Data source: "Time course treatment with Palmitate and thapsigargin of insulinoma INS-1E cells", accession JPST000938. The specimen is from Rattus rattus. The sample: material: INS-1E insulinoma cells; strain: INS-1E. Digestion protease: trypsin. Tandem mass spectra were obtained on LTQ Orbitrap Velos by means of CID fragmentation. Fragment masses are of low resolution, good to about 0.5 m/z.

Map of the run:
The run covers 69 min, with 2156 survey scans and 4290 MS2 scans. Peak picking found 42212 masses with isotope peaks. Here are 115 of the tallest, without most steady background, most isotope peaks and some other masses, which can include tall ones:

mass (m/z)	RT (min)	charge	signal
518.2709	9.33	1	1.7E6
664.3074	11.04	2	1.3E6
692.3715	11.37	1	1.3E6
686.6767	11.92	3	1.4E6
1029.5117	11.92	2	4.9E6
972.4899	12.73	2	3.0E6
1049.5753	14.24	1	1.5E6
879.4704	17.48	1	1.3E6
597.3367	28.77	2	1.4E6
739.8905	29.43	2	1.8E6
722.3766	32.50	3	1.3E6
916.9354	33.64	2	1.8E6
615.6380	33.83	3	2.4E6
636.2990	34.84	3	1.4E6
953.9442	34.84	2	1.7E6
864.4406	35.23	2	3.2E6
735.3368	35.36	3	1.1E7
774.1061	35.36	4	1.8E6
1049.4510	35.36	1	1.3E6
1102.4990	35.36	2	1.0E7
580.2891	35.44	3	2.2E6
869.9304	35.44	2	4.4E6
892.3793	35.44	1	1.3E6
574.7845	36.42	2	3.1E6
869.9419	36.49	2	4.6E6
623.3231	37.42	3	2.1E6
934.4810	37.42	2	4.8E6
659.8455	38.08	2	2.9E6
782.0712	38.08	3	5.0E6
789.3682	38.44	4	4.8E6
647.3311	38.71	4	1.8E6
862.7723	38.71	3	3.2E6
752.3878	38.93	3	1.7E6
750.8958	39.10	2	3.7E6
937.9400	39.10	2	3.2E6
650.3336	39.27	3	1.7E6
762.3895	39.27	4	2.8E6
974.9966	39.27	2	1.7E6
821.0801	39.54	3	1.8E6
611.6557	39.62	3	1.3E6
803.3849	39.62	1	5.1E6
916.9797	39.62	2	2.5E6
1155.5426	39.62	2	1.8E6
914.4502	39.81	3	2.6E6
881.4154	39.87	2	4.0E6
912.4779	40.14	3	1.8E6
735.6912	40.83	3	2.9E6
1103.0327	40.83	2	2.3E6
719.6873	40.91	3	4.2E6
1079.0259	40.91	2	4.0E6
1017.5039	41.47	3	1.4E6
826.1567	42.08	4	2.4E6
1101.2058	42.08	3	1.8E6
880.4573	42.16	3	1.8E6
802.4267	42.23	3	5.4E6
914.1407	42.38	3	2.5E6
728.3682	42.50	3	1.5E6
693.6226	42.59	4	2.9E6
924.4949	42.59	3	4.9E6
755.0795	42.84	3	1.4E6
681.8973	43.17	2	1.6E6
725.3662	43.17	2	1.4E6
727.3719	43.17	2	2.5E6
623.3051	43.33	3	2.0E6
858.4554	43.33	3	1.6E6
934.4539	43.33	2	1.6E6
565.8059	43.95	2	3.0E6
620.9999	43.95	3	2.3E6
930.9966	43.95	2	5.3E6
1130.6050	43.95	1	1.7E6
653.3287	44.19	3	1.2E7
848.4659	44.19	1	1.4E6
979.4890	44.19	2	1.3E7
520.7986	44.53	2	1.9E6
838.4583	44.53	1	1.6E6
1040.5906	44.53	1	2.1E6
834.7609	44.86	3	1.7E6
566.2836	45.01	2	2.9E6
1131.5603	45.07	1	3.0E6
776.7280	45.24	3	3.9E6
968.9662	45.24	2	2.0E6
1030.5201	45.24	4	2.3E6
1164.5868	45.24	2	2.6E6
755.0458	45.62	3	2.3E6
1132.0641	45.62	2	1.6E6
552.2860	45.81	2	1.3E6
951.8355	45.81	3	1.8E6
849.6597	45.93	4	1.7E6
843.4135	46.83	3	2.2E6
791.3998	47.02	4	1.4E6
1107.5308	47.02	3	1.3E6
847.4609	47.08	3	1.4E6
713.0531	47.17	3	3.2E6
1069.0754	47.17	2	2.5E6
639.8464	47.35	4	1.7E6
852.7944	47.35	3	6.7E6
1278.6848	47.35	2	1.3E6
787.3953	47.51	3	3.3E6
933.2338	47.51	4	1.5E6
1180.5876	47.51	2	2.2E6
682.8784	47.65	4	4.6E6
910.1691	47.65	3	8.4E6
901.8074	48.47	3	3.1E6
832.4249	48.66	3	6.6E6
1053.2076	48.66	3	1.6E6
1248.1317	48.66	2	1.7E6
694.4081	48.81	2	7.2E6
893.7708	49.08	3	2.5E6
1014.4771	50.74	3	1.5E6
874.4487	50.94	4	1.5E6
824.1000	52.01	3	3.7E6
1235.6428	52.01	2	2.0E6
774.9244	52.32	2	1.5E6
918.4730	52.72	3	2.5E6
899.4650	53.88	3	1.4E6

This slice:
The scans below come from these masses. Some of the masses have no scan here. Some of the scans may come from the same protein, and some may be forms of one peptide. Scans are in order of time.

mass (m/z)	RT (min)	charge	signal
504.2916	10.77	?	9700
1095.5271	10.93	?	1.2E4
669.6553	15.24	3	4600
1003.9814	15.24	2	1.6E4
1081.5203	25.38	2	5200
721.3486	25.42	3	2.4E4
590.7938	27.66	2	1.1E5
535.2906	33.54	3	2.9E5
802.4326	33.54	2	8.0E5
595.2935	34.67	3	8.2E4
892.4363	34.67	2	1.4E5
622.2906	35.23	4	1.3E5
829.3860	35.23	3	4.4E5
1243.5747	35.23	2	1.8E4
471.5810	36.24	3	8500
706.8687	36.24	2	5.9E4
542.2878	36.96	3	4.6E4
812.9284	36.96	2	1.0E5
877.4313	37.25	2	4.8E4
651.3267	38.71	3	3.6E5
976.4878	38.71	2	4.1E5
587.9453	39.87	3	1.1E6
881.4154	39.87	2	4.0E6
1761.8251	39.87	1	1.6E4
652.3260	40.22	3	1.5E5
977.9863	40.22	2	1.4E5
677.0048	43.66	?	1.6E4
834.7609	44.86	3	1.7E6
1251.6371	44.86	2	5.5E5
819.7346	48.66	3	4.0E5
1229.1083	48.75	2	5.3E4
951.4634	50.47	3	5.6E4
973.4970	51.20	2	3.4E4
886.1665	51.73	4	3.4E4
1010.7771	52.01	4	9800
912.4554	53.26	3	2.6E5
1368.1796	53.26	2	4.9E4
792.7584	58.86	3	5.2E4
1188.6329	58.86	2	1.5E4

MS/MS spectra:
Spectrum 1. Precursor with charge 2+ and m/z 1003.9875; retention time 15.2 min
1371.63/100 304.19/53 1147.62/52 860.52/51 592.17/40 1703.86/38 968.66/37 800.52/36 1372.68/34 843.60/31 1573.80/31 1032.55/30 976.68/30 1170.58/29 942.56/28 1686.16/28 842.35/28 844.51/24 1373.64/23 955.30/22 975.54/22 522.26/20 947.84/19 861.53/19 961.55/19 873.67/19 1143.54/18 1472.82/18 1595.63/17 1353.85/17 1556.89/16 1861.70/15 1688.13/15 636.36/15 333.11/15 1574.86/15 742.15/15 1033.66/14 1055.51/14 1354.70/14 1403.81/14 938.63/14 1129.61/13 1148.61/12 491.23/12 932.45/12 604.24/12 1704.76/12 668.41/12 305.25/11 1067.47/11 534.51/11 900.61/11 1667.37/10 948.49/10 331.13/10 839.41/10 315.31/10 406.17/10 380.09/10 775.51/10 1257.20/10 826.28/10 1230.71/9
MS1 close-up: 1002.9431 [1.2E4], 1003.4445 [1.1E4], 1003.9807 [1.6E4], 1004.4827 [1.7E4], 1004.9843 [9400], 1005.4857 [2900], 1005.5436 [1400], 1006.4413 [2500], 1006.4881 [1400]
Rank 1: [iTRAQ8plex]-ETTPLEGDQQQGDER
Certainty: fairly high
Protein: Y box binding protein 2 (Ybx2, D4A3P0, Rattus norvegicus)
Assignments:
ion	m/z
y2	304.19
y5	604.24
y7	860.52
y12	1371.63
y13	1472.82
y14	1573.80
b3	636.36
b8	1147.62
b10	1403.81
b13	1703.86
y10-H2O	1143.54
b8-H2O	1129.61
a1	406.17
b6 or y8	975.54
b7 or y9	1032.55
y7 M+1	861.53
b8 M+1	1148.61
y12 M+1	1372.68
y14 M+1	1574.86
b13 M+1	1704.76

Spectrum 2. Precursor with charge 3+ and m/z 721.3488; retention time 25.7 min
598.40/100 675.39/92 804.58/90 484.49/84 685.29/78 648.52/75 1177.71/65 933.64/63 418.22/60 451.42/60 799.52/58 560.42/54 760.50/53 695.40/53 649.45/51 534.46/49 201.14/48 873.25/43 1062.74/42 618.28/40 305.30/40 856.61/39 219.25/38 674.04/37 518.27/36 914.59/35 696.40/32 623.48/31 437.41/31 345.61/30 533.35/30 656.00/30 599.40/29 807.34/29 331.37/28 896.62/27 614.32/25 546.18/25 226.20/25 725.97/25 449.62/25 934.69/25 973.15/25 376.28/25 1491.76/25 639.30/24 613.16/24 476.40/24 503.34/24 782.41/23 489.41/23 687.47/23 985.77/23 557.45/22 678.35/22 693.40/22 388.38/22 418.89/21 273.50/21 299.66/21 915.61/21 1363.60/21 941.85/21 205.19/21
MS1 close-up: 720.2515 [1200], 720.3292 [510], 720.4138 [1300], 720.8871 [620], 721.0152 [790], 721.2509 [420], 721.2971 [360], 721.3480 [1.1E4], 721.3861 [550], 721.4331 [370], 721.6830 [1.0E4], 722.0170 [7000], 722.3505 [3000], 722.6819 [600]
Rank 1: [iTRAQ8plex]-LAADEEEN[Deamidated]ADSNM[Oxidation]K[iTRAQ8plex]
Certainty: high
Protein: Transferrin receptor protein 1 (Tfrc, Q99376, Rattus norvegicus)
Assignments:
ion	m/z
y1	451.42
y1 2+	226.20
y2	598.40
y4	799.52
y5	914.59
y6	985.77
y13 2+	873.25
b1	418.22
b2	489.41
b3	560.42
b4	675.39
b5	804.58
b6	933.64
b7	1062.74
b8	1177.71
b10	1363.60
b11 2+	725.97
b13 2+	856.61
y4-NH3	782.41
y5-H2O	896.62
y2 M+1	599.40
y5 M+1	915.61
b6 M+1	934.69

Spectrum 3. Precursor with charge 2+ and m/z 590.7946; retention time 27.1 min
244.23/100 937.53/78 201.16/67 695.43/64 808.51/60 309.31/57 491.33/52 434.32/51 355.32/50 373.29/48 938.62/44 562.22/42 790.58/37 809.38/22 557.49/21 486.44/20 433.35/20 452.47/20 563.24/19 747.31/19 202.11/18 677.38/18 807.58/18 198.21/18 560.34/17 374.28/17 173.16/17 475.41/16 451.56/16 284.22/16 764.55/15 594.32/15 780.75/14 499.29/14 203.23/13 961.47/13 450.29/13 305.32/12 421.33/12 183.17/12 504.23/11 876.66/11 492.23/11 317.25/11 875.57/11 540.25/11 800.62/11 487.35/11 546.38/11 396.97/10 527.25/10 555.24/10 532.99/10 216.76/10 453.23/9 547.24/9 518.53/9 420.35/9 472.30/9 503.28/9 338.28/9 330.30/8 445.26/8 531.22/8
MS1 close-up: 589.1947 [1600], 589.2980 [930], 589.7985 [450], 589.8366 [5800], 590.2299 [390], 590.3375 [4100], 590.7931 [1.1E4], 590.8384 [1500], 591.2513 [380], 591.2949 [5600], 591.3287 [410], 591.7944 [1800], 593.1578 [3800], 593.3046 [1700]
Rank 1: unknown

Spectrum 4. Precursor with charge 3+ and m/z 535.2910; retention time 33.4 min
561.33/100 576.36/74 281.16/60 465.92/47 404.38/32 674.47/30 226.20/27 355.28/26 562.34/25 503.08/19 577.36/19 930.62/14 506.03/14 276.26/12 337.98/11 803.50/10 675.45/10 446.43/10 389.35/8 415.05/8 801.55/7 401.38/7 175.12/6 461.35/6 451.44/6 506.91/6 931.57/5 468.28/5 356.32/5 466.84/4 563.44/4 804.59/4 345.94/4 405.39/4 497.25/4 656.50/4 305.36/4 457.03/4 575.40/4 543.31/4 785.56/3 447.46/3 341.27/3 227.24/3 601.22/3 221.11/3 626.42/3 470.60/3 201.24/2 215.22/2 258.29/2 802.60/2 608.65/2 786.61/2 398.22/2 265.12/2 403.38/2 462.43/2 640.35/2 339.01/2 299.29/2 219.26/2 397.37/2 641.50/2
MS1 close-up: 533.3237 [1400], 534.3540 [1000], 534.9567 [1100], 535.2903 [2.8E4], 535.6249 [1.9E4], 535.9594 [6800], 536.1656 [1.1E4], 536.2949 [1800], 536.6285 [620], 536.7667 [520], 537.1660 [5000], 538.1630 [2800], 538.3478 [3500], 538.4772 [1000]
Rank 1: [iTRAQ8plex]-VGDPQELN[Deamidated]GITR
Certainty: fairly high
Protein: Fatty acid synthase (Fasn, P12785, Rattus norvegicus)
Assignments:
ion	m/z
y1	175.12
y2	276.26
y3	389.35
y4	446.43
y5	561.33
y5 2+	281.16
y6	674.47
y6 2+	337.98
y7	803.50
b1	404.38
b2	461.35
b3	576.36
b5	801.55
b6	930.62
b6 2+	465.92
y2-H2O	258.29
y9-H2O 2+	506.03
b1 M+1	405.39
y4 M+1	447.46
b2 M+1	462.43
y5 M+1	562.34
b3 M+1	577.36
y6 M+1	675.45
b5 M+1	802.60
y7 M+1	804.59

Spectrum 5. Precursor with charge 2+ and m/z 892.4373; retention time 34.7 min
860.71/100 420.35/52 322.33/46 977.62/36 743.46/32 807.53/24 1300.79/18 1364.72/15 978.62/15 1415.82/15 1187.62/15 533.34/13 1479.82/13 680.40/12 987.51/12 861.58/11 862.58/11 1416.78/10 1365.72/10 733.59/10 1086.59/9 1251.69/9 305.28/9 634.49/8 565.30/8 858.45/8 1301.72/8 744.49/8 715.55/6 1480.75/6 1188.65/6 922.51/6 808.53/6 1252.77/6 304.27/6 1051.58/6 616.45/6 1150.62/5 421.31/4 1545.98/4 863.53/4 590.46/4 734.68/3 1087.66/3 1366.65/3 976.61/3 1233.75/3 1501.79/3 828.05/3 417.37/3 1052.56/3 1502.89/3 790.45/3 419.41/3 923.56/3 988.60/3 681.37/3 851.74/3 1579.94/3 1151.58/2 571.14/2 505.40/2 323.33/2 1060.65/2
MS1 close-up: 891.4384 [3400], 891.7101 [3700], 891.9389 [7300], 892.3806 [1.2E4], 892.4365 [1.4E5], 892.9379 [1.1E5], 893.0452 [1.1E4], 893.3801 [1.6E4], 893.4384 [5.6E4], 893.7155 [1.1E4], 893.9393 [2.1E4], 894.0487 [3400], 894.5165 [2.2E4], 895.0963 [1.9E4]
Rank 1: [iTRAQ8plex]-DITVEDM[Oxidation]NELER
Certainty: high
Protein: Similar to 5730405I09Rik protein (Predicted), isoform CRA_b (RGD1565969_predicted, A6KPN3, Rattus norvegicus)
Assignments:
ion	m/z
y2	304.27
y3	417.37
y6	807.53
y7	922.51
y8	1051.58
y9	1150.62
y10	1251.69
y11	1364.72
b1	420.35
b2	533.34
b3	634.49
b4	733.59
b5	862.58
b6	977.62
y6-NH3	790.45
y10-H2O	1233.75
b3-H2O	616.45
b4-H2O	715.55
a2	505.40
b1 M+1	421.31
b4 M+1	734.68
y6 M+1	808.53
b5 M+1	863.53
y7 M+1	923.56
b6 M+1	978.62
y8 M+1	1052.56
y9 M+1	1151.58
y10 M+1	1252.77
y11 M+1	1365.72

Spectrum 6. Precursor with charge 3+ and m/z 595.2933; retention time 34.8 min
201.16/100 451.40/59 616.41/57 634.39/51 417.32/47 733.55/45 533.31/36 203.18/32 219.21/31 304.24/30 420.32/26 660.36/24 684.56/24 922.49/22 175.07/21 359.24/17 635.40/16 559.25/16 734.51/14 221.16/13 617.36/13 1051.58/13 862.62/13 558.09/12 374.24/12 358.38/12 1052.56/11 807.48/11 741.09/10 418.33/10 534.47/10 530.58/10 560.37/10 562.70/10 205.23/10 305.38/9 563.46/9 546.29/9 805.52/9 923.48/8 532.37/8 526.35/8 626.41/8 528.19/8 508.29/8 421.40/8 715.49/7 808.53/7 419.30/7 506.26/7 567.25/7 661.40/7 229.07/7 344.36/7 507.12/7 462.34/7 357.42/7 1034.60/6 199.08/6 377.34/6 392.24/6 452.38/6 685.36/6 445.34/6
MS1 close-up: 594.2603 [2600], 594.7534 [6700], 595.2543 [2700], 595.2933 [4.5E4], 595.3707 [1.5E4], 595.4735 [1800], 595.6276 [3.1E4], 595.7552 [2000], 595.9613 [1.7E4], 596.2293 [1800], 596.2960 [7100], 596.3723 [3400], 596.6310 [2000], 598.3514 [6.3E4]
Same neutral mass as scan 5, at another charge and at about the same time. Shared peaks include scan 5's b3, b4, b5, y2, y3, y6, y7 and y8.
Rank 1: [iTRAQ8plex]-DITVEDM[Oxidation]NELER
Certainty: high
Protein: Similar to 5730405I09Rik protein (Predicted), isoform CRA_b (RGD1565969_predicted, A6KPN3, Rattus norvegicus)
Assignments:
ion	m/z
y1	175.07
y2	304.24
y3	417.32
y4	546.29
y5	660.36
y6	807.48
y7	922.49
y8	1051.58
y8 2+	526.35
y10 2+	626.41
b1	420.32
b2	533.31
b3	634.39
b4	733.55
b5	862.62
b7 2+	562.70
b9 2+	684.56
b10 2+	741.09
b11 2+	805.52
b3-H2O	616.41
b4-H2O	715.49
a1	392.24
y3 M+1	418.33
b1 M+1	421.40
b2 M+1	534.47
b3-H2O M+1	617.36
b3 M+1	635.40
y5 M+1	661.40
b4 M+1	734.51
y6 M+1	808.53
y7 M+1	923.48

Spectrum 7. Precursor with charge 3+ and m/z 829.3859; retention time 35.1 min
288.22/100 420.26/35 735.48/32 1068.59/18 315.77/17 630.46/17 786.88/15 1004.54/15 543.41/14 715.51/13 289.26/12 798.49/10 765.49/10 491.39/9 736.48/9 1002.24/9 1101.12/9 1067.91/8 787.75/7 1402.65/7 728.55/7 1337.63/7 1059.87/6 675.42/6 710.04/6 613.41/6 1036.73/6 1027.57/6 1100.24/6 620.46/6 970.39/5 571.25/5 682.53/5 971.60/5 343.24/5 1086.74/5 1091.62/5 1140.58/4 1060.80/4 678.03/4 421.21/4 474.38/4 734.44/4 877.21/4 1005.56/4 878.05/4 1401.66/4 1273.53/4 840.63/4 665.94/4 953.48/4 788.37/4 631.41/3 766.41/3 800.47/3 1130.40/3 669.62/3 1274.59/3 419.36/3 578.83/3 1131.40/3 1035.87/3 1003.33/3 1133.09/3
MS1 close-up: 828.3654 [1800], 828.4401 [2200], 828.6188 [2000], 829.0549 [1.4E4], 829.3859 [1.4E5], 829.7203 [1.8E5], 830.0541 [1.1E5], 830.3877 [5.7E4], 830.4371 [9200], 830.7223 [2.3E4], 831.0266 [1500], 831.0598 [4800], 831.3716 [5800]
Rank 1: [iTRAQ8plex]-DAEDAM[Oxidation]DAM[Oxidation]DGAVLDGRELR
Certainty: high
Protein: Serine/arginine-rich splicing factor 2 (Srsf2, Q6PDU1, Rattus norvegicus)
Assignments:
ion	m/z
y2	288.22
y5	630.46
y5 2+	315.77
y10 2+	543.41
y13 2+	710.04
b1	420.26
b2	491.39
b3	620.46
b4	735.48
b6	953.48
b7	1068.59
b10	1401.66
b12 2+	765.49
b18 2+	1100.24
y5-NH3	613.41
y6-NH3	728.55
y7-H2O	840.63
b5-H2O	788.37
b1 M+1	421.21
y5 M+1	631.41
b4 M+1	736.48

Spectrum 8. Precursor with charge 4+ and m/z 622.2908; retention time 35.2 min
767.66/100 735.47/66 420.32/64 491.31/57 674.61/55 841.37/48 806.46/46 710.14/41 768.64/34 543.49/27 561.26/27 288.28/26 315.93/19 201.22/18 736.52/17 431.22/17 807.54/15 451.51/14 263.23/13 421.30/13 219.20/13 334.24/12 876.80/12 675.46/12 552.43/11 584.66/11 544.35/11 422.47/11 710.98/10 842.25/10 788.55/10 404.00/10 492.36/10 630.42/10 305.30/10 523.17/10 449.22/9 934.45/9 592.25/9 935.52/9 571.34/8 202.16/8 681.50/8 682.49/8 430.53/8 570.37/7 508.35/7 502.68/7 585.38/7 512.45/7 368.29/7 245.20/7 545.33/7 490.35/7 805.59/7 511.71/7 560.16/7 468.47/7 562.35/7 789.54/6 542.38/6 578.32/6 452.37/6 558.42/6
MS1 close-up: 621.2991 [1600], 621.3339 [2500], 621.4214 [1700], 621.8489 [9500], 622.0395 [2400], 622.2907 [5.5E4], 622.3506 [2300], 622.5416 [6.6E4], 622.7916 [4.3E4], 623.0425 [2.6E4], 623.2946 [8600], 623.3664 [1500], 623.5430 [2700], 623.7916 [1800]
Same neutral mass as scan 7, at another charge and at about the same time. Recurring here: that scan's b1, b2, b4, y2, y5, y5 2+, y10 2+ and y13 2+.
Rank 1: [iTRAQ8plex]-DAEDAM[Oxidation]DAM[Oxidation]DGAVLDGRELR
Certainty: high
Protein: Serine/arginine-rich splicing factor 2 (Srsf2, Q6PDU1, Rattus norvegicus)
Assignments:
ion	m/z
y2	288.28
y5	630.42
y5 2+	315.93
y10 2+	543.49
y12 2+	674.61
y13 2+	710.14
y14 2+	767.66
y15 2+	841.37
y16 2+	876.80
b1	420.32
b2	491.31
b4	735.47
b5	806.46
b1 M+1	421.30
b2 M+1	492.36
b4 M+1	736.52
b5 M+1	807.54

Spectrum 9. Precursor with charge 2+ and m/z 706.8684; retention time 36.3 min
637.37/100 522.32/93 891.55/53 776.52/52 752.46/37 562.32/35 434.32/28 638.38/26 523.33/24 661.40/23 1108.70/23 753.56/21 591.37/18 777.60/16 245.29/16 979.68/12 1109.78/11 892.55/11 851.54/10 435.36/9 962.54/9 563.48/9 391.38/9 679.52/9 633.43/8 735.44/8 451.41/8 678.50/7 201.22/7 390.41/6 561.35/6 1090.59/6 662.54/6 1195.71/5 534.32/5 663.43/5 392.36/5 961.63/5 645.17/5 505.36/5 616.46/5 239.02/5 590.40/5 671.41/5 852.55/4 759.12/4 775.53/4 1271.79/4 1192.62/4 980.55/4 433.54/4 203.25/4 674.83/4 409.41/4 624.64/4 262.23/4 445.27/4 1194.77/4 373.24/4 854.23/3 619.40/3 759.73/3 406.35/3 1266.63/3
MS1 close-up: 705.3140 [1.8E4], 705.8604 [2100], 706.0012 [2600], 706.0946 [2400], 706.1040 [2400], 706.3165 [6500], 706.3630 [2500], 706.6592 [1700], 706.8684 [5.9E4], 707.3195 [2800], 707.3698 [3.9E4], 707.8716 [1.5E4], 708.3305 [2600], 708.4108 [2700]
Rank 1: [iTRAQ8plex]-EQVN[Deamidated]DLFSR
Certainty: high
Protein: General transcription factor II-I (Gtf2i, Q5U2Y1, Rattus norvegicus)
Assignments:
ion	m/z
y2	262.23
y3	409.41
y4	522.32
y5	637.37
y6	752.46
y7	851.54
y8	979.68
b1	434.32
b2	562.32
b3	661.40
b4	776.52
b5	891.55
y2-NH3	245.29
y3-H2O	391.38
y4-NH3	505.36
y5-H2O	619.40
y6-NH3	735.44
y8-H2O	961.63
y8-NH3	962.54
a1	406.35
a2	534.32
a3	633.43
b1 M+1	435.36
y4 M+1	523.33
b2 M+1	563.48
y5 M+1	638.38
b3 M+1	662.54
y6 M+1	753.56
b4 M+1	777.60
y7 M+1	852.55
b5 M+1	892.55
y8 M+1	980.55

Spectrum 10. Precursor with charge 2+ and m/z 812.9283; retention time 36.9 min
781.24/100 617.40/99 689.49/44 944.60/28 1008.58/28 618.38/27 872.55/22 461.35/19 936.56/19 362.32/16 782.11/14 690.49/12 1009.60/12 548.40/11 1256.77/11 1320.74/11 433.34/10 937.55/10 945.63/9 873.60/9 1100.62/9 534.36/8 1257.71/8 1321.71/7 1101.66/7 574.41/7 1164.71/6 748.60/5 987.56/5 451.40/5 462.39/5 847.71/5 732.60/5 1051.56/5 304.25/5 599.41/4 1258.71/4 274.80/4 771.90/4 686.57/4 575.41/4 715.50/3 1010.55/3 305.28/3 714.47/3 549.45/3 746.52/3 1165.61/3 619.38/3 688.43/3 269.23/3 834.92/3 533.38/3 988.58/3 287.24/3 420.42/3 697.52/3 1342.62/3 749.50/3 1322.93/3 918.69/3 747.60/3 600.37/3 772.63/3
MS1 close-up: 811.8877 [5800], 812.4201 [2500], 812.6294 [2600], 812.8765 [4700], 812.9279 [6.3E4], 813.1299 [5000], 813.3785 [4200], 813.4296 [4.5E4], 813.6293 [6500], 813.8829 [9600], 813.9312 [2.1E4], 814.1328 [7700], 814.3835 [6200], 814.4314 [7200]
Rank 1: [iTRAQ8plex]-GVIDM[Oxidation]GN[Deamidated]SLIER
Certainty: high
Protein: Spectrin alpha chain, non-erythrocytic 1 (Sptan1, P16086, Rattus norvegicus)
Assignments:
ion	m/z
y2	304.25
y5	617.40
y6	732.60
y8	936.56
y9	1051.56
y10	1164.71
b1	362.32
b2	461.35
b3	574.41
b4	689.49
b7	1008.58
y2-NH3	287.24
y5-H2O	599.41
y6-H2O	714.47
y6-NH3	715.50
a2	433.34
b2 M+1	462.39
y5 M+1	618.38
b4 M+1	690.49
y8 M+1	937.55
b7 M+1	1009.60
y10 M+1	1165.61

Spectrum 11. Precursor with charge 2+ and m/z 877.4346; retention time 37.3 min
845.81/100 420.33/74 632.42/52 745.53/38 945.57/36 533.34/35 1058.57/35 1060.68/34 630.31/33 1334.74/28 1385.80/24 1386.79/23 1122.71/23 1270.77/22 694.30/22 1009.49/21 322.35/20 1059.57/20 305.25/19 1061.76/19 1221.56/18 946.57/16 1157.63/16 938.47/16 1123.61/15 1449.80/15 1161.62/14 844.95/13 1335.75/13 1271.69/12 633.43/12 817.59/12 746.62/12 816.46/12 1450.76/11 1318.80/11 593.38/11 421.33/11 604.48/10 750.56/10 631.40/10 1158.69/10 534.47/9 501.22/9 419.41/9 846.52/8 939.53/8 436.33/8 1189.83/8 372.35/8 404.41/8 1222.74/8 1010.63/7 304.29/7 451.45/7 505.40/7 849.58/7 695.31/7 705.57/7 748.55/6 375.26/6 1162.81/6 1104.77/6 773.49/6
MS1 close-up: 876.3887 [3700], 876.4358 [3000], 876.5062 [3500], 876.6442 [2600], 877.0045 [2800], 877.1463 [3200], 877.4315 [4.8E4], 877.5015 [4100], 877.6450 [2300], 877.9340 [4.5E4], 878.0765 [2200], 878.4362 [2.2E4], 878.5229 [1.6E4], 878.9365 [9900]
Rank 1: [iTRAQ8plex]-DLVLAEDEEM[Oxidation]NR
Certainty: high
Protein: Guanine nucleotide-binding protein G(i) subunit alpha-2 (Gnai2, P04897, Rattus norvegicus) (or a close relative)
Assignments:
ion	m/z
y3	436.33
y5	694.30
y7	938.47
y8	1009.49
y10	1221.56
y11	1334.74
b1	420.33
b2	533.34
b3	632.42
b4	745.53
b5	816.46
b6	945.57
b7	1060.68
b8	1189.83
b9	1318.80
a2	505.40
a3	604.48
b1 M+1	421.33
b2 M+1	534.47
b3 M+1	633.43
y5 M+1	695.31
b4 M+1	746.62
y7 M+1	939.53
b6 M+1	946.57
y8 M+1	1010.63
b7 M+1	1061.76
y10 M+1	1222.74
y11 M+1	1335.75

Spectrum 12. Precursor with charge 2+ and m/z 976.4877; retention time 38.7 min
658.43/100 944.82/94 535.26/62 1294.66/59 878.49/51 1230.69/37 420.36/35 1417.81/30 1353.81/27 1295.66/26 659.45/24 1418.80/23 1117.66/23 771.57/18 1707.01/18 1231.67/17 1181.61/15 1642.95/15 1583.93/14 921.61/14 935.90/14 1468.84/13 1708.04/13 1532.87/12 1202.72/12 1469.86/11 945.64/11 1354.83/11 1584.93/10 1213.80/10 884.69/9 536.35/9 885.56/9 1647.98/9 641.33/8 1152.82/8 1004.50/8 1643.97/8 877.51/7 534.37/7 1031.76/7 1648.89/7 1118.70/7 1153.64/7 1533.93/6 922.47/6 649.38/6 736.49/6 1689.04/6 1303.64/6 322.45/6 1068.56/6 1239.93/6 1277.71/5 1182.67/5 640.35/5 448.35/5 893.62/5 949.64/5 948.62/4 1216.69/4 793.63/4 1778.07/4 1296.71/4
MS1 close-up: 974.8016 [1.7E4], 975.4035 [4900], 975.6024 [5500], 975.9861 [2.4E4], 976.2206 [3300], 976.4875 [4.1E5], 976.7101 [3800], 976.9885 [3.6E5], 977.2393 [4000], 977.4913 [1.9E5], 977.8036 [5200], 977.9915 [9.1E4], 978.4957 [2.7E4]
Rank 1: [iTRAQ8plex]-DDNSGQM[Oxidation]LLPLSDAR
Certainty: high
Protein: Plectin (Plec, P30427, Rattus norvegicus)
Assignments:
ion	m/z
y4	448.35
y6	658.43
y7	771.57
y8	884.69
y9	1031.76
y11	1216.69
y12	1303.64
y13	1417.81
y14	1532.87
b1	420.36
b2	535.26
b3	649.38
b4	736.49
b5	793.63
b6	921.61
b7	1068.56
b8	1181.61
b9	1294.66
b13	1707.01
b14	1778.07
y6-H2O	640.35
y6-NH3	641.33
b9-NH3	1277.71
b13-H2O	1689.04
a6	893.62
b2 M+1	536.35
y6 M+1	659.45
b6 M+1	922.47
b8 M+1	1182.67
b9 M+1	1295.66
y13 M+1	1418.80
y14 M+1	1533.93
b13 M+1	1708.04

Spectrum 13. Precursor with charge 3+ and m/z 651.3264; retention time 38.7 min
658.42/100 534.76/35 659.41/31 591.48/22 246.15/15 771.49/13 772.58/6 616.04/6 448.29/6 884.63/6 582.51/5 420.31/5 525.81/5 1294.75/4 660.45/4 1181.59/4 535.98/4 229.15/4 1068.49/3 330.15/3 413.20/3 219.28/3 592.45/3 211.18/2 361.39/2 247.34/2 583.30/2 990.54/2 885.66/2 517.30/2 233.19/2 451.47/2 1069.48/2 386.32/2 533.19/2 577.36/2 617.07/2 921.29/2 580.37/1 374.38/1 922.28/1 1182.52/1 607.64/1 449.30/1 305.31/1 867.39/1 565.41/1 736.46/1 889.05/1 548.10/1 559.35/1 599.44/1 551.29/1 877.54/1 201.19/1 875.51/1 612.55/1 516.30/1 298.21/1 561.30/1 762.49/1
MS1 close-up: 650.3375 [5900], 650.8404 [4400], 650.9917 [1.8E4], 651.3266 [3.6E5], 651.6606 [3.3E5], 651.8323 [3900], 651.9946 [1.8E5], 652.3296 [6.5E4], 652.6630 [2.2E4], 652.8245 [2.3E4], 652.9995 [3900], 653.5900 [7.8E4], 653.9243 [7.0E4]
Same neutral mass as scan 12, in a different charge state and at about the same time. The peaks in common include that scan's b1, b7, b8, b9, y4, y6, y7 and y8.
Rank 1: [iTRAQ8plex]-DDNSGQM[Oxidation]LLPLSDAR
Certainty: high
Protein: Plectin (Plec, P30427, Rattus norvegicus)
Assignments:
ion	m/z
y2	246.15
y3	361.39
y4	448.29
y6	658.42
y7	771.49
y8	884.63
b1	420.31
b7	1068.49
b7 2+	534.76
b8	1181.59
b8 2+	591.48
b9	1294.75
y2-NH3	229.15
b2-H2O	517.30
b7-H2O 2+	525.81
b8-H2O 2+	582.51
y4 M+1	449.30
y6 M+1	659.41
y7 M+1	772.58
y8 M+1	885.66
b7 M+1	1069.48
b8 M+1	1182.52

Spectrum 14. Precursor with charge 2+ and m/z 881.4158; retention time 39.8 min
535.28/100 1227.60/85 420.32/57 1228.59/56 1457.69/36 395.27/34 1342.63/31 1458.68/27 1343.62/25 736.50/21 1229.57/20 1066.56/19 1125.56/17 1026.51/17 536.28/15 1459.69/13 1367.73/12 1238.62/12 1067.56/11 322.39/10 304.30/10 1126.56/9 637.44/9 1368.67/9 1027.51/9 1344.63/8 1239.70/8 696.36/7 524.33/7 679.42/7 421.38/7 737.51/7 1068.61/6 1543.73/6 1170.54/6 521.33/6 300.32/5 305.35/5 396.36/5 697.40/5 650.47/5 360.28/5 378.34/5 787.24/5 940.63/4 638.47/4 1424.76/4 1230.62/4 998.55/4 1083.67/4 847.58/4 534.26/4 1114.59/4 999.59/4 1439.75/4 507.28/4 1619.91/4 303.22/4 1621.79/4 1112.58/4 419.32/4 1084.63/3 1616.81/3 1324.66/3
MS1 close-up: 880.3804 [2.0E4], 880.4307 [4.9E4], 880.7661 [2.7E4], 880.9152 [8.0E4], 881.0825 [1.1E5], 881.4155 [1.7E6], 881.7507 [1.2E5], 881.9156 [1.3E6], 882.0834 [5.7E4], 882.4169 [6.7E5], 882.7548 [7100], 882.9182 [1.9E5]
Rank 1: [iTRAQ8plex]-DDGSW[Dioxidation]EVIEGYR
Certainty: fairly high
Protein: Glutamate dehydrogenase 1, mitochondrial (Glud1, P10860, Rattus norvegicus)
Assignments:
ion	m/z
y3	395.27
y4	524.33
y5	637.44
y6	736.50
y8	1083.67
y9	1170.54
y10	1227.60
y11	1342.63
b1	420.32
b2	535.28
b4	679.42
b6	1026.51
b7	1125.56
b8	1238.62
b9	1367.73
b10	1424.76
y7-H2O	847.58
y8-NH3	1066.56
y11-H2O	1324.66
a6	998.55
y3 M+1	396.36
b1 M+1	421.38
b2 M+1	536.28
y5 M+1	638.47
y6 M+1	737.51
b6 M+1	1027.51
y8-NH3 M+1	1067.56
y8 M+1	1084.63
b7 M+1	1126.56
y10 M+1	1228.59
b8 M+1	1239.70
y11 M+1	1343.62
b9 M+1	1368.67

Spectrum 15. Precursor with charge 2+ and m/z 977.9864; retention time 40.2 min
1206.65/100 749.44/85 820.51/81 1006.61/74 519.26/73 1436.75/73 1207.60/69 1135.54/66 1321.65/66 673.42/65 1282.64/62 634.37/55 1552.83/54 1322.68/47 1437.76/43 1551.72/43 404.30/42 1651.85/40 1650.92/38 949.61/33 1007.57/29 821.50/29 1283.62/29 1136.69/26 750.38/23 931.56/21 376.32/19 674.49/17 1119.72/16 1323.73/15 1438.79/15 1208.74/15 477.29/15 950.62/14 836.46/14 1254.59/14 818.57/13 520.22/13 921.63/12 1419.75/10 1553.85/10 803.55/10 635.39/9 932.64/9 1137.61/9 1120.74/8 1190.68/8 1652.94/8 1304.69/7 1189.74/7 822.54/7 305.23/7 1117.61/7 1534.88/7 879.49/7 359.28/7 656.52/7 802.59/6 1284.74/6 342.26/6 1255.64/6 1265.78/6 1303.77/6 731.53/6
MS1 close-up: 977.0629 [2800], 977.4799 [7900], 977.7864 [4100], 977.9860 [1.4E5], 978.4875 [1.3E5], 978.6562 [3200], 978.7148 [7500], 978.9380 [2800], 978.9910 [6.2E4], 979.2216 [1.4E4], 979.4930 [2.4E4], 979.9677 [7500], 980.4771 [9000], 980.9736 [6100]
Rank 1: [iTRAQ8plex]-VDDDSLGEFPVTNSR
Certainty: high
Protein: Double PHD fingers 2 (Dpf2, A0ABK0LDI8, Rattus norvegicus)
Assignments:
ion	m/z
y4	477.29
y6	673.42
y7	820.51
y9	1006.61
y10	1119.72
y11	1206.65
y12	1321.65
y13	1436.75
y14	1551.72
b1	404.30
b2	519.26
b3	634.37
b4	749.44
b5	836.46
b8	1135.54
b9	1282.64
y3-NH3	359.28
y6-NH3	656.52
y7-H2O	802.59
y7-NH3	803.55
y11-NH3	1189.74
y12-H2O	1303.77
y12-NH3	1304.69
y13-NH3	1419.75
b4-H2O	731.53
b5-H2O	818.57
b8-H2O	1117.61
a6	921.63
a1 or y3	376.32
b6-H2O or y8-H2O	931.56
y8 or b6	949.61
b2 M+1	520.22
b3 M+1	635.39
y6 M+1	674.49
b4 M+1	750.38
y7 M+1	821.50
y9 M+1	1007.57
y10 M+1	1120.74
b8 M+1	1136.69
y11 M+1	1207.60
b9 M+1	1283.62
y12 M+1	1322.68
y13 M+1	1437.76

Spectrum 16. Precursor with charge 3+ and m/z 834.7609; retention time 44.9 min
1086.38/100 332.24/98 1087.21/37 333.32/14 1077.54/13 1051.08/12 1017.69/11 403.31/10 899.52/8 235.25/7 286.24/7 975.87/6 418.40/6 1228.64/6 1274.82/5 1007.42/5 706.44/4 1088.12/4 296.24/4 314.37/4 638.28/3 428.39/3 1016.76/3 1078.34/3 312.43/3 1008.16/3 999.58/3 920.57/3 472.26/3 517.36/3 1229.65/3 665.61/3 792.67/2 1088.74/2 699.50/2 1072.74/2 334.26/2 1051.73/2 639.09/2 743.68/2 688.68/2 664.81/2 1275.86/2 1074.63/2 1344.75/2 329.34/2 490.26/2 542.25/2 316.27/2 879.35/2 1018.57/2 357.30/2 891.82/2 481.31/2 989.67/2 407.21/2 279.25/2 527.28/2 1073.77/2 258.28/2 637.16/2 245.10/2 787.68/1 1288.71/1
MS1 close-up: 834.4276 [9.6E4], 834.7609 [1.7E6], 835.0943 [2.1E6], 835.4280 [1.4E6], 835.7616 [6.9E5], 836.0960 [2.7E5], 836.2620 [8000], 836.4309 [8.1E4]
Rank 1: [iTRAQ8plex]-LVFPERIDPNPVDSESAPSE
Certainty: high
Protein: TIP41-like protein (Tiprl, A2VCX1, Rattus norvegicus)
Assignments:
ion	m/z
y2	235.25
y3	332.24
y4	403.31
y7	706.44
y10	1017.69
y12	1228.64
b1	418.40
b2	517.36
b8	1274.82
b17 2+	1086.38
y5-H2O	472.26
y10-H2O	999.58
b17-H2O 2+ or b17-NH3 2+	1077.54
y10 M+1	1018.57
y12 M+1	1229.65
b8 M+1	1275.86

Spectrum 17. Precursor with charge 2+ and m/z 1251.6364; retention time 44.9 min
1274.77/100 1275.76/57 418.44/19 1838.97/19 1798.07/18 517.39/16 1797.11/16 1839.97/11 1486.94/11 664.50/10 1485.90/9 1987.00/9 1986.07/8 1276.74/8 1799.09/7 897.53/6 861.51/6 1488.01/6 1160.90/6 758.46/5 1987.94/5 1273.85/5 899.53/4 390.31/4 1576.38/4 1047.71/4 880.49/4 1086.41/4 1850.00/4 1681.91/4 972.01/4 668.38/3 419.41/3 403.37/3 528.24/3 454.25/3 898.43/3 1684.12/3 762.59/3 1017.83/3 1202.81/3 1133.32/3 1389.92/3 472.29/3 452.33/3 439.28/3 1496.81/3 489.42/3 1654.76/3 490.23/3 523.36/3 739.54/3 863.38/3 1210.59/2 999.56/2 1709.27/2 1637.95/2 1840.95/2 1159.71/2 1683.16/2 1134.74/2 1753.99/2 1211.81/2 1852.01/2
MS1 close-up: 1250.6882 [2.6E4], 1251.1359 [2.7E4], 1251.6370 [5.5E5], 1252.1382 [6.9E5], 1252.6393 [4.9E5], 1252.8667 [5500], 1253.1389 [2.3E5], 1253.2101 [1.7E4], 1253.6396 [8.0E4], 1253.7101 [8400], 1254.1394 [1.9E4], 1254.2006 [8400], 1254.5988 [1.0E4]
The same neutral mass as scan 16, in a different charge state and at about the same time. Recurring here: scan 16's b1, b2, b8 and y4.
Rank 1: [iTRAQ8plex]-LVFPERIDPNPVDSESAPSE
Certainty: high
Protein: TIP41-like protein (Tiprl, A2VCX1, Rattus norvegicus)
Assignments:
ion	m/z
y4	403.37
y17	1838.97
y18	1986.07
b1	418.44
b2	517.39
b3	664.50
b7	1159.71
b8	1274.77
b10	1485.90
b12	1681.91
b13	1797.11
y5-H2O	472.29
y10-H2O	999.56
y12-H2O	1210.59
a1	390.31
a2	489.42
b1 M+1	419.41
b8 M+1	1275.76
b13 M+1	1798.07
y17 M+1	1839.97
y18 M+1	1987.00

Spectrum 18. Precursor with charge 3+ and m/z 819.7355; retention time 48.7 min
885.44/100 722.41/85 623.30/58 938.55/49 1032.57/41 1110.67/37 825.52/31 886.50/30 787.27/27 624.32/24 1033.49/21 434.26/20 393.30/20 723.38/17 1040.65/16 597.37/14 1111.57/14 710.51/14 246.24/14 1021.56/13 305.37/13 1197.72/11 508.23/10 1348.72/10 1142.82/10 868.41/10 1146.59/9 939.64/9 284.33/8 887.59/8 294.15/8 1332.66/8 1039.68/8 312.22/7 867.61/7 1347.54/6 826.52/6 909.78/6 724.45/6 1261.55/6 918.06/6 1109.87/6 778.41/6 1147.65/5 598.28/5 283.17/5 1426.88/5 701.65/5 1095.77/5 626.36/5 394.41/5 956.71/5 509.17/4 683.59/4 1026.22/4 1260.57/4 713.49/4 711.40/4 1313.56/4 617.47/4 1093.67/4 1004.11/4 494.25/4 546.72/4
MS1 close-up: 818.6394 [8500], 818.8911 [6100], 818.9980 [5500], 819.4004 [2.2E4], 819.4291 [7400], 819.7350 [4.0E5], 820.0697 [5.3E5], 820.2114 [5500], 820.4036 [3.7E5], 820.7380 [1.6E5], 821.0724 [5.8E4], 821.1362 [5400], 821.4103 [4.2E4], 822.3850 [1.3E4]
Rank 1: [iTRAQ8plex]-EYLDLTASNNFYVDDFAR
Certainty: high
Protein: UDP-glucose:glycoprotein glucosyltransferase 1 (Uggt1, Q9JLA3, Rattus norvegicus)
Assignments:
ion	m/z
y2	246.24
y3	393.30
y4	508.23
y5	623.30
y5 2+	312.22
y6	722.41
y7	885.44
y8	1032.57
y9	1146.59
y10	1260.57
y11	1347.54
b1	434.26
b2	597.37
b3	710.51
b4	825.52
b5	938.55
b6	1039.68
b7	1110.67
b8	1197.72
b10 2+	713.49
b11 2+	787.27
b13 2+	918.06
b6-H2O	1021.56
y7-NH3 or b12 2+	868.41
y3 M+1	394.41
y4 M+1	509.17
b2 M+1	598.28
y5 M+1	624.32
b3 M+1	711.40
y6 M+1	723.38
b4 M+1	826.52
y7 M+1	886.50
b5 M+1	939.64
y8 M+1	1033.49
b7 M+1	1111.57
y9 M+1	1147.65

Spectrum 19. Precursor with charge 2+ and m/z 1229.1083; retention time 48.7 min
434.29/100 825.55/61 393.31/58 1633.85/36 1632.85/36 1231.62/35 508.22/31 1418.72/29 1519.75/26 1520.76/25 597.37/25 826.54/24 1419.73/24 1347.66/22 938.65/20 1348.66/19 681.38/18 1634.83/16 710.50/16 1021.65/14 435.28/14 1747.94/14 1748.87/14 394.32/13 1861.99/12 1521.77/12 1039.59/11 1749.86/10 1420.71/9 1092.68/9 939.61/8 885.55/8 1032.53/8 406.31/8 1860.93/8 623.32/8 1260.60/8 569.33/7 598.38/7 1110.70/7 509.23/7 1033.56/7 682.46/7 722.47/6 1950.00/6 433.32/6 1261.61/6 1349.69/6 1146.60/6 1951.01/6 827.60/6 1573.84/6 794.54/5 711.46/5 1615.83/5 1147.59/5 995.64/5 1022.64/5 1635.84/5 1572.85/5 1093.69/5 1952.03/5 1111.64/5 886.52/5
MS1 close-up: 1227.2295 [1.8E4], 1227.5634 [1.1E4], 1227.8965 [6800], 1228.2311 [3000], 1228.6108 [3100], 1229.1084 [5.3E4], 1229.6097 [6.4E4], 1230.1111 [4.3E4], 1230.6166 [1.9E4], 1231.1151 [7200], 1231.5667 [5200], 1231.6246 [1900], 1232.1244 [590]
Same neutral mass as scan 18, in a different charge state and at about the same time. Shared peaks include scan 18's y4, y5, y6, y7, y8, y9, y10 and y11.
Rank 1: [iTRAQ8plex]-EYLDLTASNNFYVDDFAR
Certainty: fairly high
Protein: UDP-glucose:glycoprotein glucosyltransferase 1 (Uggt1, Q9JLA3, Rattus norvegicus)
Assignments:
ion	m/z
y3	393.31
y4	508.22
y5	623.32
y6	722.47
y7	885.55
y8	1032.53
y9	1146.60
y10	1260.60
y11	1347.66
y12	1418.72
y13	1519.75
y14	1632.85
y15	1747.94
y16	1860.93
b1	434.29
b2	597.37
b3	710.50
b4	825.55
b5	938.65
b6	1039.59
b7	1110.70
b11	1572.85
b14	1950.00
y14-NH3	1615.83
b6-H2O	1021.65
b7-H2O	1092.68
a1	406.31
a2	569.33
y3 M+1	394.32
b1 M+1	435.28
y4 M+1	509.23
b2 M+1	598.38
b3 M+1	711.46
b4 M+1	826.54
y7 M+1	886.52
b5 M+1	939.61
y8 M+1	1033.56
b7 M+1	1111.64
y9 M+1	1147.59
y10 M+1	1261.61
y11 M+1	1348.66
y12 M+1	1419.73
y13 M+1	1520.76
b11 M+1	1573.84
y14 M+1	1633.85
y15 M+1	1748.87
b14 M+1	1951.01

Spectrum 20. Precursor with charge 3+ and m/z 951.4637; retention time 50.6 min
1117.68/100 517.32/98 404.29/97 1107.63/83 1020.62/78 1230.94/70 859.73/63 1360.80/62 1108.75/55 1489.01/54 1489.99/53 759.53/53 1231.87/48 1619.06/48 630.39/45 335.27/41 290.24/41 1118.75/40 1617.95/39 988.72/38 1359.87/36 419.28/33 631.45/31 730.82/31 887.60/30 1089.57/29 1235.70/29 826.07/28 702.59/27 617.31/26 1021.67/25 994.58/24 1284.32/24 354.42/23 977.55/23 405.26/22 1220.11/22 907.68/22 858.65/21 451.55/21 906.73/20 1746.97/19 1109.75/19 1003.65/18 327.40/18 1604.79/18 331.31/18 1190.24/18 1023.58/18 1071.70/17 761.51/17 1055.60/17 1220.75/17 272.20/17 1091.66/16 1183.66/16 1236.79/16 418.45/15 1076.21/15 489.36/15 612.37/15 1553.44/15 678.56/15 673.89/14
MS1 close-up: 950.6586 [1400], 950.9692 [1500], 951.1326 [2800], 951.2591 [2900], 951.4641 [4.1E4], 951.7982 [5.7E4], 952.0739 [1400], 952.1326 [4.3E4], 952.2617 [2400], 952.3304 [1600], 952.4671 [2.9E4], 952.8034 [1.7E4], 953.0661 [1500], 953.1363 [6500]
Rank 1: [iTRAQ8plex]-IAQLEEELEEEQSNM[Oxidation]ELLNDR
Certainty: high
Protein: Myosin-10 (Myh10, Q9JLT0, Rattus norvegicus)
Assignments:
ion	m/z
y2	290.24
y3	404.29
y4	517.32
y5	630.39
y6	759.53
y7	906.73
y8	1020.62
y9	1107.63
y10	1235.70
b1	418.45
b2	489.36
b5	859.73
b6	988.72
b7	1117.68
b8	1230.94
b9	1359.87
b10	1489.01
b11	1617.95
y2-H2O	272.20
y5-H2O	612.37
y8-NH3	1003.65
y9-H2O	1089.57
y11-H2O 2+	673.89
y13-H2O	1604.79
a4	702.59
y3 M+1	405.26
y8 M+1	1021.67
y9 M+1	1108.75
b8 M+1	1231.87
y10 M+1	1236.79
b10 M+1	1489.99
b11 M+1	1619.06

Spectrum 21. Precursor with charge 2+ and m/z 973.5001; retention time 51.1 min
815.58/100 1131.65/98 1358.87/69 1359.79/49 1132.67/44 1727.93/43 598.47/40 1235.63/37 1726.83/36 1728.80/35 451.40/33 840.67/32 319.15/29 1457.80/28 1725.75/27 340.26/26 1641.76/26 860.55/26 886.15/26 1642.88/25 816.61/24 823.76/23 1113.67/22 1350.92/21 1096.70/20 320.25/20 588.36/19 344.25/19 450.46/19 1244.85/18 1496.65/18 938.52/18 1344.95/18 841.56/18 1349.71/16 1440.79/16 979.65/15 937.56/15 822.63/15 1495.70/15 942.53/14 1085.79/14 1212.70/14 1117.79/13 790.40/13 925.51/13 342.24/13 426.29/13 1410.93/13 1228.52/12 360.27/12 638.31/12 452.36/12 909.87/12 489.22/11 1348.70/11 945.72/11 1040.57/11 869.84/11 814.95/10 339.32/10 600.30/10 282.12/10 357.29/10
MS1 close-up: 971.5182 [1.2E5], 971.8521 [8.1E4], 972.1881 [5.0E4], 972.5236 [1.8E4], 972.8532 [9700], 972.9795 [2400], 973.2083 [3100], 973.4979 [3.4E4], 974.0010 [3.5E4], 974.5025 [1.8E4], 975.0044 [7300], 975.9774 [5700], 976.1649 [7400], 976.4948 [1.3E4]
Rank 1: [Acetyl]-M[Oxidation]EAVVNLYQELM[Oxidation]K[iTRAQ8plex]
Certainty: high
Protein: Elongation of very long chain fatty acids protein 1 (Elovl1, A0A1B0GWP1, Rattus norvegicus)
Assignments:
ion	m/z
y1	451.40
y2	598.47
y4	840.67
y6	1131.65
y7	1244.85
y8	1358.87
y9	1457.80
b2	319.15
b4	489.22
b5	588.36
b7	815.58
b10	1235.63
b11	1348.70
b12	1495.70
y4-H2O	822.63
y6-H2O	1113.67
y1 M+1	452.36
b7 M+1	816.61
y4 M+1	841.56
y6 M+1	1132.67
y8 M+1	1359.79

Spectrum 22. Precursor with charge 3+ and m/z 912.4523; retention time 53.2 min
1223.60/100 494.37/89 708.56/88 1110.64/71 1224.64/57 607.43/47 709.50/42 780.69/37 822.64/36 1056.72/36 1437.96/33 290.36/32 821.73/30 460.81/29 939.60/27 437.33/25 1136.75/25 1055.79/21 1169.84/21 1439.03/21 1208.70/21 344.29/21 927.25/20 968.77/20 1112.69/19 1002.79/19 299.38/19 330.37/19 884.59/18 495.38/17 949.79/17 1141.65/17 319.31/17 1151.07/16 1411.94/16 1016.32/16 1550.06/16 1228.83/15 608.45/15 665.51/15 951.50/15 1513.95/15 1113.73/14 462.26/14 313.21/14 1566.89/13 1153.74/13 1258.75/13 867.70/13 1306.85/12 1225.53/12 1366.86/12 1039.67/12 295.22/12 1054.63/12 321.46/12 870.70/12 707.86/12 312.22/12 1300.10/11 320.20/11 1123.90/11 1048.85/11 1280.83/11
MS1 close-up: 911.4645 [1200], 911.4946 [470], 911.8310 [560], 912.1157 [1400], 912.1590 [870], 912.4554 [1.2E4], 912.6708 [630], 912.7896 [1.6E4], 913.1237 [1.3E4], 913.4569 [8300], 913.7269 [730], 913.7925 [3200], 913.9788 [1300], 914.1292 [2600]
Rank 1: [iTRAQ8plex]-NM[Oxidation]VDSGDAITIENSFLTLGFDR
Certainty: high
Protein: Alpha-mannosidase 2 (Man2a1, P28494, Rattus norvegicus)
Assignments:
ion	m/z
y2	290.36
y3	437.33
y4	494.37
y5	607.43
y6	708.56
y7	821.73
y8	968.77
y9	1055.79
y10	1169.84
y12	1411.94
b3	665.51
b4	780.69
b5	867.70
b7	1039.67
b8	1110.64
b11	1437.96
b12	1566.89
b14 2+	884.59
b10-H2O	1306.85
b9 or b20 2+	1223.60
y4 M+1	495.38
y5 M+1	608.45
y6 M+1	709.50
b11 M+1	1439.03

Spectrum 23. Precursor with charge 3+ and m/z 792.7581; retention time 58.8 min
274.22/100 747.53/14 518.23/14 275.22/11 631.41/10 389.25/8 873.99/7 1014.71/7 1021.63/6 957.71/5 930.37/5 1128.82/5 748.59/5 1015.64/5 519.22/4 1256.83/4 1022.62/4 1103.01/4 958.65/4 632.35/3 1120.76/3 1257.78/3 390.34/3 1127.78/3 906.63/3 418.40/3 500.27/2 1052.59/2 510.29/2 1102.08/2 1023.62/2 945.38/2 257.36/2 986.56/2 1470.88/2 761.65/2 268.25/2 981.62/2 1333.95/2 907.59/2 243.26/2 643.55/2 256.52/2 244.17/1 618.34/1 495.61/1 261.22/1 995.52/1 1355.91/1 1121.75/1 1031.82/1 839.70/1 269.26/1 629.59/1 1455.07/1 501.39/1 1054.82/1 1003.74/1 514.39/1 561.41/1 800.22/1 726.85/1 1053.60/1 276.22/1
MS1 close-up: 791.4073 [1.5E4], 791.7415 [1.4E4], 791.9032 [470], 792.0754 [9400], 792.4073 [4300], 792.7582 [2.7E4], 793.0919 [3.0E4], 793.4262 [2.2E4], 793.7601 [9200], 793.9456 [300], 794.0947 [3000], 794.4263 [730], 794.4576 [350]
Rank 1: [iTRAQ8plex]-LAEEPLGLEVDQFLEDVR
Certainty: high
Protein: Ribosome biogenesis protein NOP53 (Nop53, Q6QLN3, Rattus norvegicus)
Assignments:
ion	m/z
y2	274.22
y3	389.25
y4	518.23
y5	631.41
y7	906.63
y8	1021.63
y9	1120.76
b1	418.40
b4	747.53
b6	957.71
b7	1014.71
b8	1127.78
b9	1256.83
b10	1355.91
b11	1470.88
b14 2+	930.37
y4-H2O	500.27
y4 M+1	519.22
y5 M+1	632.35
b4 M+1	748.59
y7 M+1	907.59
b6 M+1	958.65
b7 M+1	1015.64
y8 M+1	1022.62
y9 M+1	1121.75
b9 M+1	1257.78

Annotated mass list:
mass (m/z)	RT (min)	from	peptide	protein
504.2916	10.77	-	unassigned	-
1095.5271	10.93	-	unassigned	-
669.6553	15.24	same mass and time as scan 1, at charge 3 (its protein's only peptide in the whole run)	[iTRAQ8plex]-ETTPLEGDQQQGDER	Ybx2 (rests on one peptide)
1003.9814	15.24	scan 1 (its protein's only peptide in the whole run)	[iTRAQ8plex]-ETTPLEGDQQQGDER	Ybx2 (rests on one peptide)
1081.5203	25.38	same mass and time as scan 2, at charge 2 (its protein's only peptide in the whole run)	[iTRAQ8plex]-LAADEEEN[Deamidated]ADSNM[Oxidation]K[iTRAQ8plex]	Tfrc (rests on one peptide)
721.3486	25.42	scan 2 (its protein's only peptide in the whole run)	[iTRAQ8plex]-LAADEEEN[Deamidated]ADSNM[Oxidation]K[iTRAQ8plex]	Tfrc (rests on one peptide)
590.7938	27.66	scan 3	unassigned	-
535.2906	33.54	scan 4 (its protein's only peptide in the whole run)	[iTRAQ8plex]-VGDPQELN[Deamidated]GITR	Fasn (rests on one peptide)
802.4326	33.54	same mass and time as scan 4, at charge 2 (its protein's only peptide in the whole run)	[iTRAQ8plex]-VGDPQELN[Deamidated]GITR	Fasn (rests on one peptide)
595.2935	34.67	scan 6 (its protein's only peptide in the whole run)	[iTRAQ8plex]-DITVEDM[Oxidation]NELER	Similar to 5730405I09Rik protein (Predicted), isoform CRA_b (A6KPN3) (rests on one peptide)
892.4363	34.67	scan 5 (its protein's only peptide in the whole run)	[iTRAQ8plex]-DITVEDM[Oxidation]NELER	Similar to 5730405I09Rik protein (Predicted), isoform CRA_b (A6KPN3) (rests on one peptide)
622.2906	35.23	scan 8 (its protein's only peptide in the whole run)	[iTRAQ8plex]-DAEDAM[Oxidation]DAM[Oxidation]DGAVLDGRELR	Srsf2 (rests on one peptide)
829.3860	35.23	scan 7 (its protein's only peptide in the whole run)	[iTRAQ8plex]-DAEDAM[Oxidation]DAM[Oxidation]DGAVLDGRELR	Srsf2 (rests on one peptide)
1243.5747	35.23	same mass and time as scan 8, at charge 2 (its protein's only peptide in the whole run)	[iTRAQ8plex]-DAEDAM[Oxidation]DAM[Oxidation]DGAVLDGRELR	Srsf2 (rests on one peptide)
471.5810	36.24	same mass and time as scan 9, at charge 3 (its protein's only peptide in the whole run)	[iTRAQ8plex]-EQVN[Deamidated]DLFSR	Gtf2i (rests on one peptide)
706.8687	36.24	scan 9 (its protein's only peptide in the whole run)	[iTRAQ8plex]-EQVN[Deamidated]DLFSR	Gtf2i (rests on one peptide)
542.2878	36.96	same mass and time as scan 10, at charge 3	[iTRAQ8plex]-GVIDM[Oxidation]GN[Deamidated]SLIER	Sptan1
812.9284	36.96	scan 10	[iTRAQ8plex]-GVIDM[Oxidation]GN[Deamidated]SLIER	Sptan1
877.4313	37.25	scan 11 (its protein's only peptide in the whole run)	[iTRAQ8plex]-DLVLAEDEEM[Oxidation]NR	Gnai2 (or a close relative) (rests on one peptide)
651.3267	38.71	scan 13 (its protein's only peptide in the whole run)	[iTRAQ8plex]-DDNSGQM[Oxidation]LLPLSDAR	Plec (rests on one peptide)
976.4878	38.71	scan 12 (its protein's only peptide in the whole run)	[iTRAQ8plex]-DDNSGQM[Oxidation]LLPLSDAR	Plec (rests on one peptide)
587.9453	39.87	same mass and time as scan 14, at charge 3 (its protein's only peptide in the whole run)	[iTRAQ8plex]-DDGSW[Dioxidation]EVIEGYR	Glud1 (rests on one peptide)
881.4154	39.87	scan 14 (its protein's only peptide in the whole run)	[iTRAQ8plex]-DDGSW[Dioxidation]EVIEGYR	Glud1 (rests on one peptide)
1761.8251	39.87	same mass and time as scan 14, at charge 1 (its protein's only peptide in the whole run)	[iTRAQ8plex]-DDGSW[Dioxidation]EVIEGYR	Glud1 (rests on one peptide)
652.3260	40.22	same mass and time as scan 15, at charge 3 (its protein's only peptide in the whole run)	[iTRAQ8plex]-VDDDSLGEFPVTNSR	Dpf2 (rests on one peptide)
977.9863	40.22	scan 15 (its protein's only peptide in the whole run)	[iTRAQ8plex]-VDDDSLGEFPVTNSR	Dpf2 (rests on one peptide)
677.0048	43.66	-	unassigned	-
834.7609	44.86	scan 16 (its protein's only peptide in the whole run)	[iTRAQ8plex]-LVFPERIDPNPVDSESAPSE	Tiprl (rests on one peptide)
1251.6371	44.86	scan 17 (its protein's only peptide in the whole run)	[iTRAQ8plex]-LVFPERIDPNPVDSESAPSE	Tiprl (rests on one peptide)
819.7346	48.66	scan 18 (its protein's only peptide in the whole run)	[iTRAQ8plex]-EYLDLTASNNFYVDDFAR	Uggt1 (rests on one peptide)
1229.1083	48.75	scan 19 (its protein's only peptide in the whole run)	[iTRAQ8plex]-EYLDLTASNNFYVDDFAR	Uggt1 (rests on one peptide)
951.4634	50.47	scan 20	[iTRAQ8plex]-IAQLEEELEEEQSNM[Oxidation]ELLNDR	Myh10
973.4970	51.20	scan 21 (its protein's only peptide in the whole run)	[Acetyl]-M[Oxidation]EAVVNLYQELM[Oxidation]K[iTRAQ8plex]	Elovl1 (rests on one peptide)
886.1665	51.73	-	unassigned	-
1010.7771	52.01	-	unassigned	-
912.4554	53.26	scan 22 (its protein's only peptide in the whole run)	[iTRAQ8plex]-NM[Oxidation]VDSGDAITIENSFLTLGFDR	Man2a1 (rests on one peptide)
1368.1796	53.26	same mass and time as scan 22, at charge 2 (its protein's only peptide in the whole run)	[iTRAQ8plex]-NM[Oxidation]VDSGDAITIENSFLTLGFDR	Man2a1 (rests on one peptide)
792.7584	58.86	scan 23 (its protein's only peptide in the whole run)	[iTRAQ8plex]-LAEEPLGLEVDQFLEDVR	Nop53 (rests on one peptide)
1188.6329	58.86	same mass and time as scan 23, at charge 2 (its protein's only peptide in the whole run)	[iTRAQ8plex]-LAEEPLGLEVDQFLEDVR	Nop53 (rests on one peptide)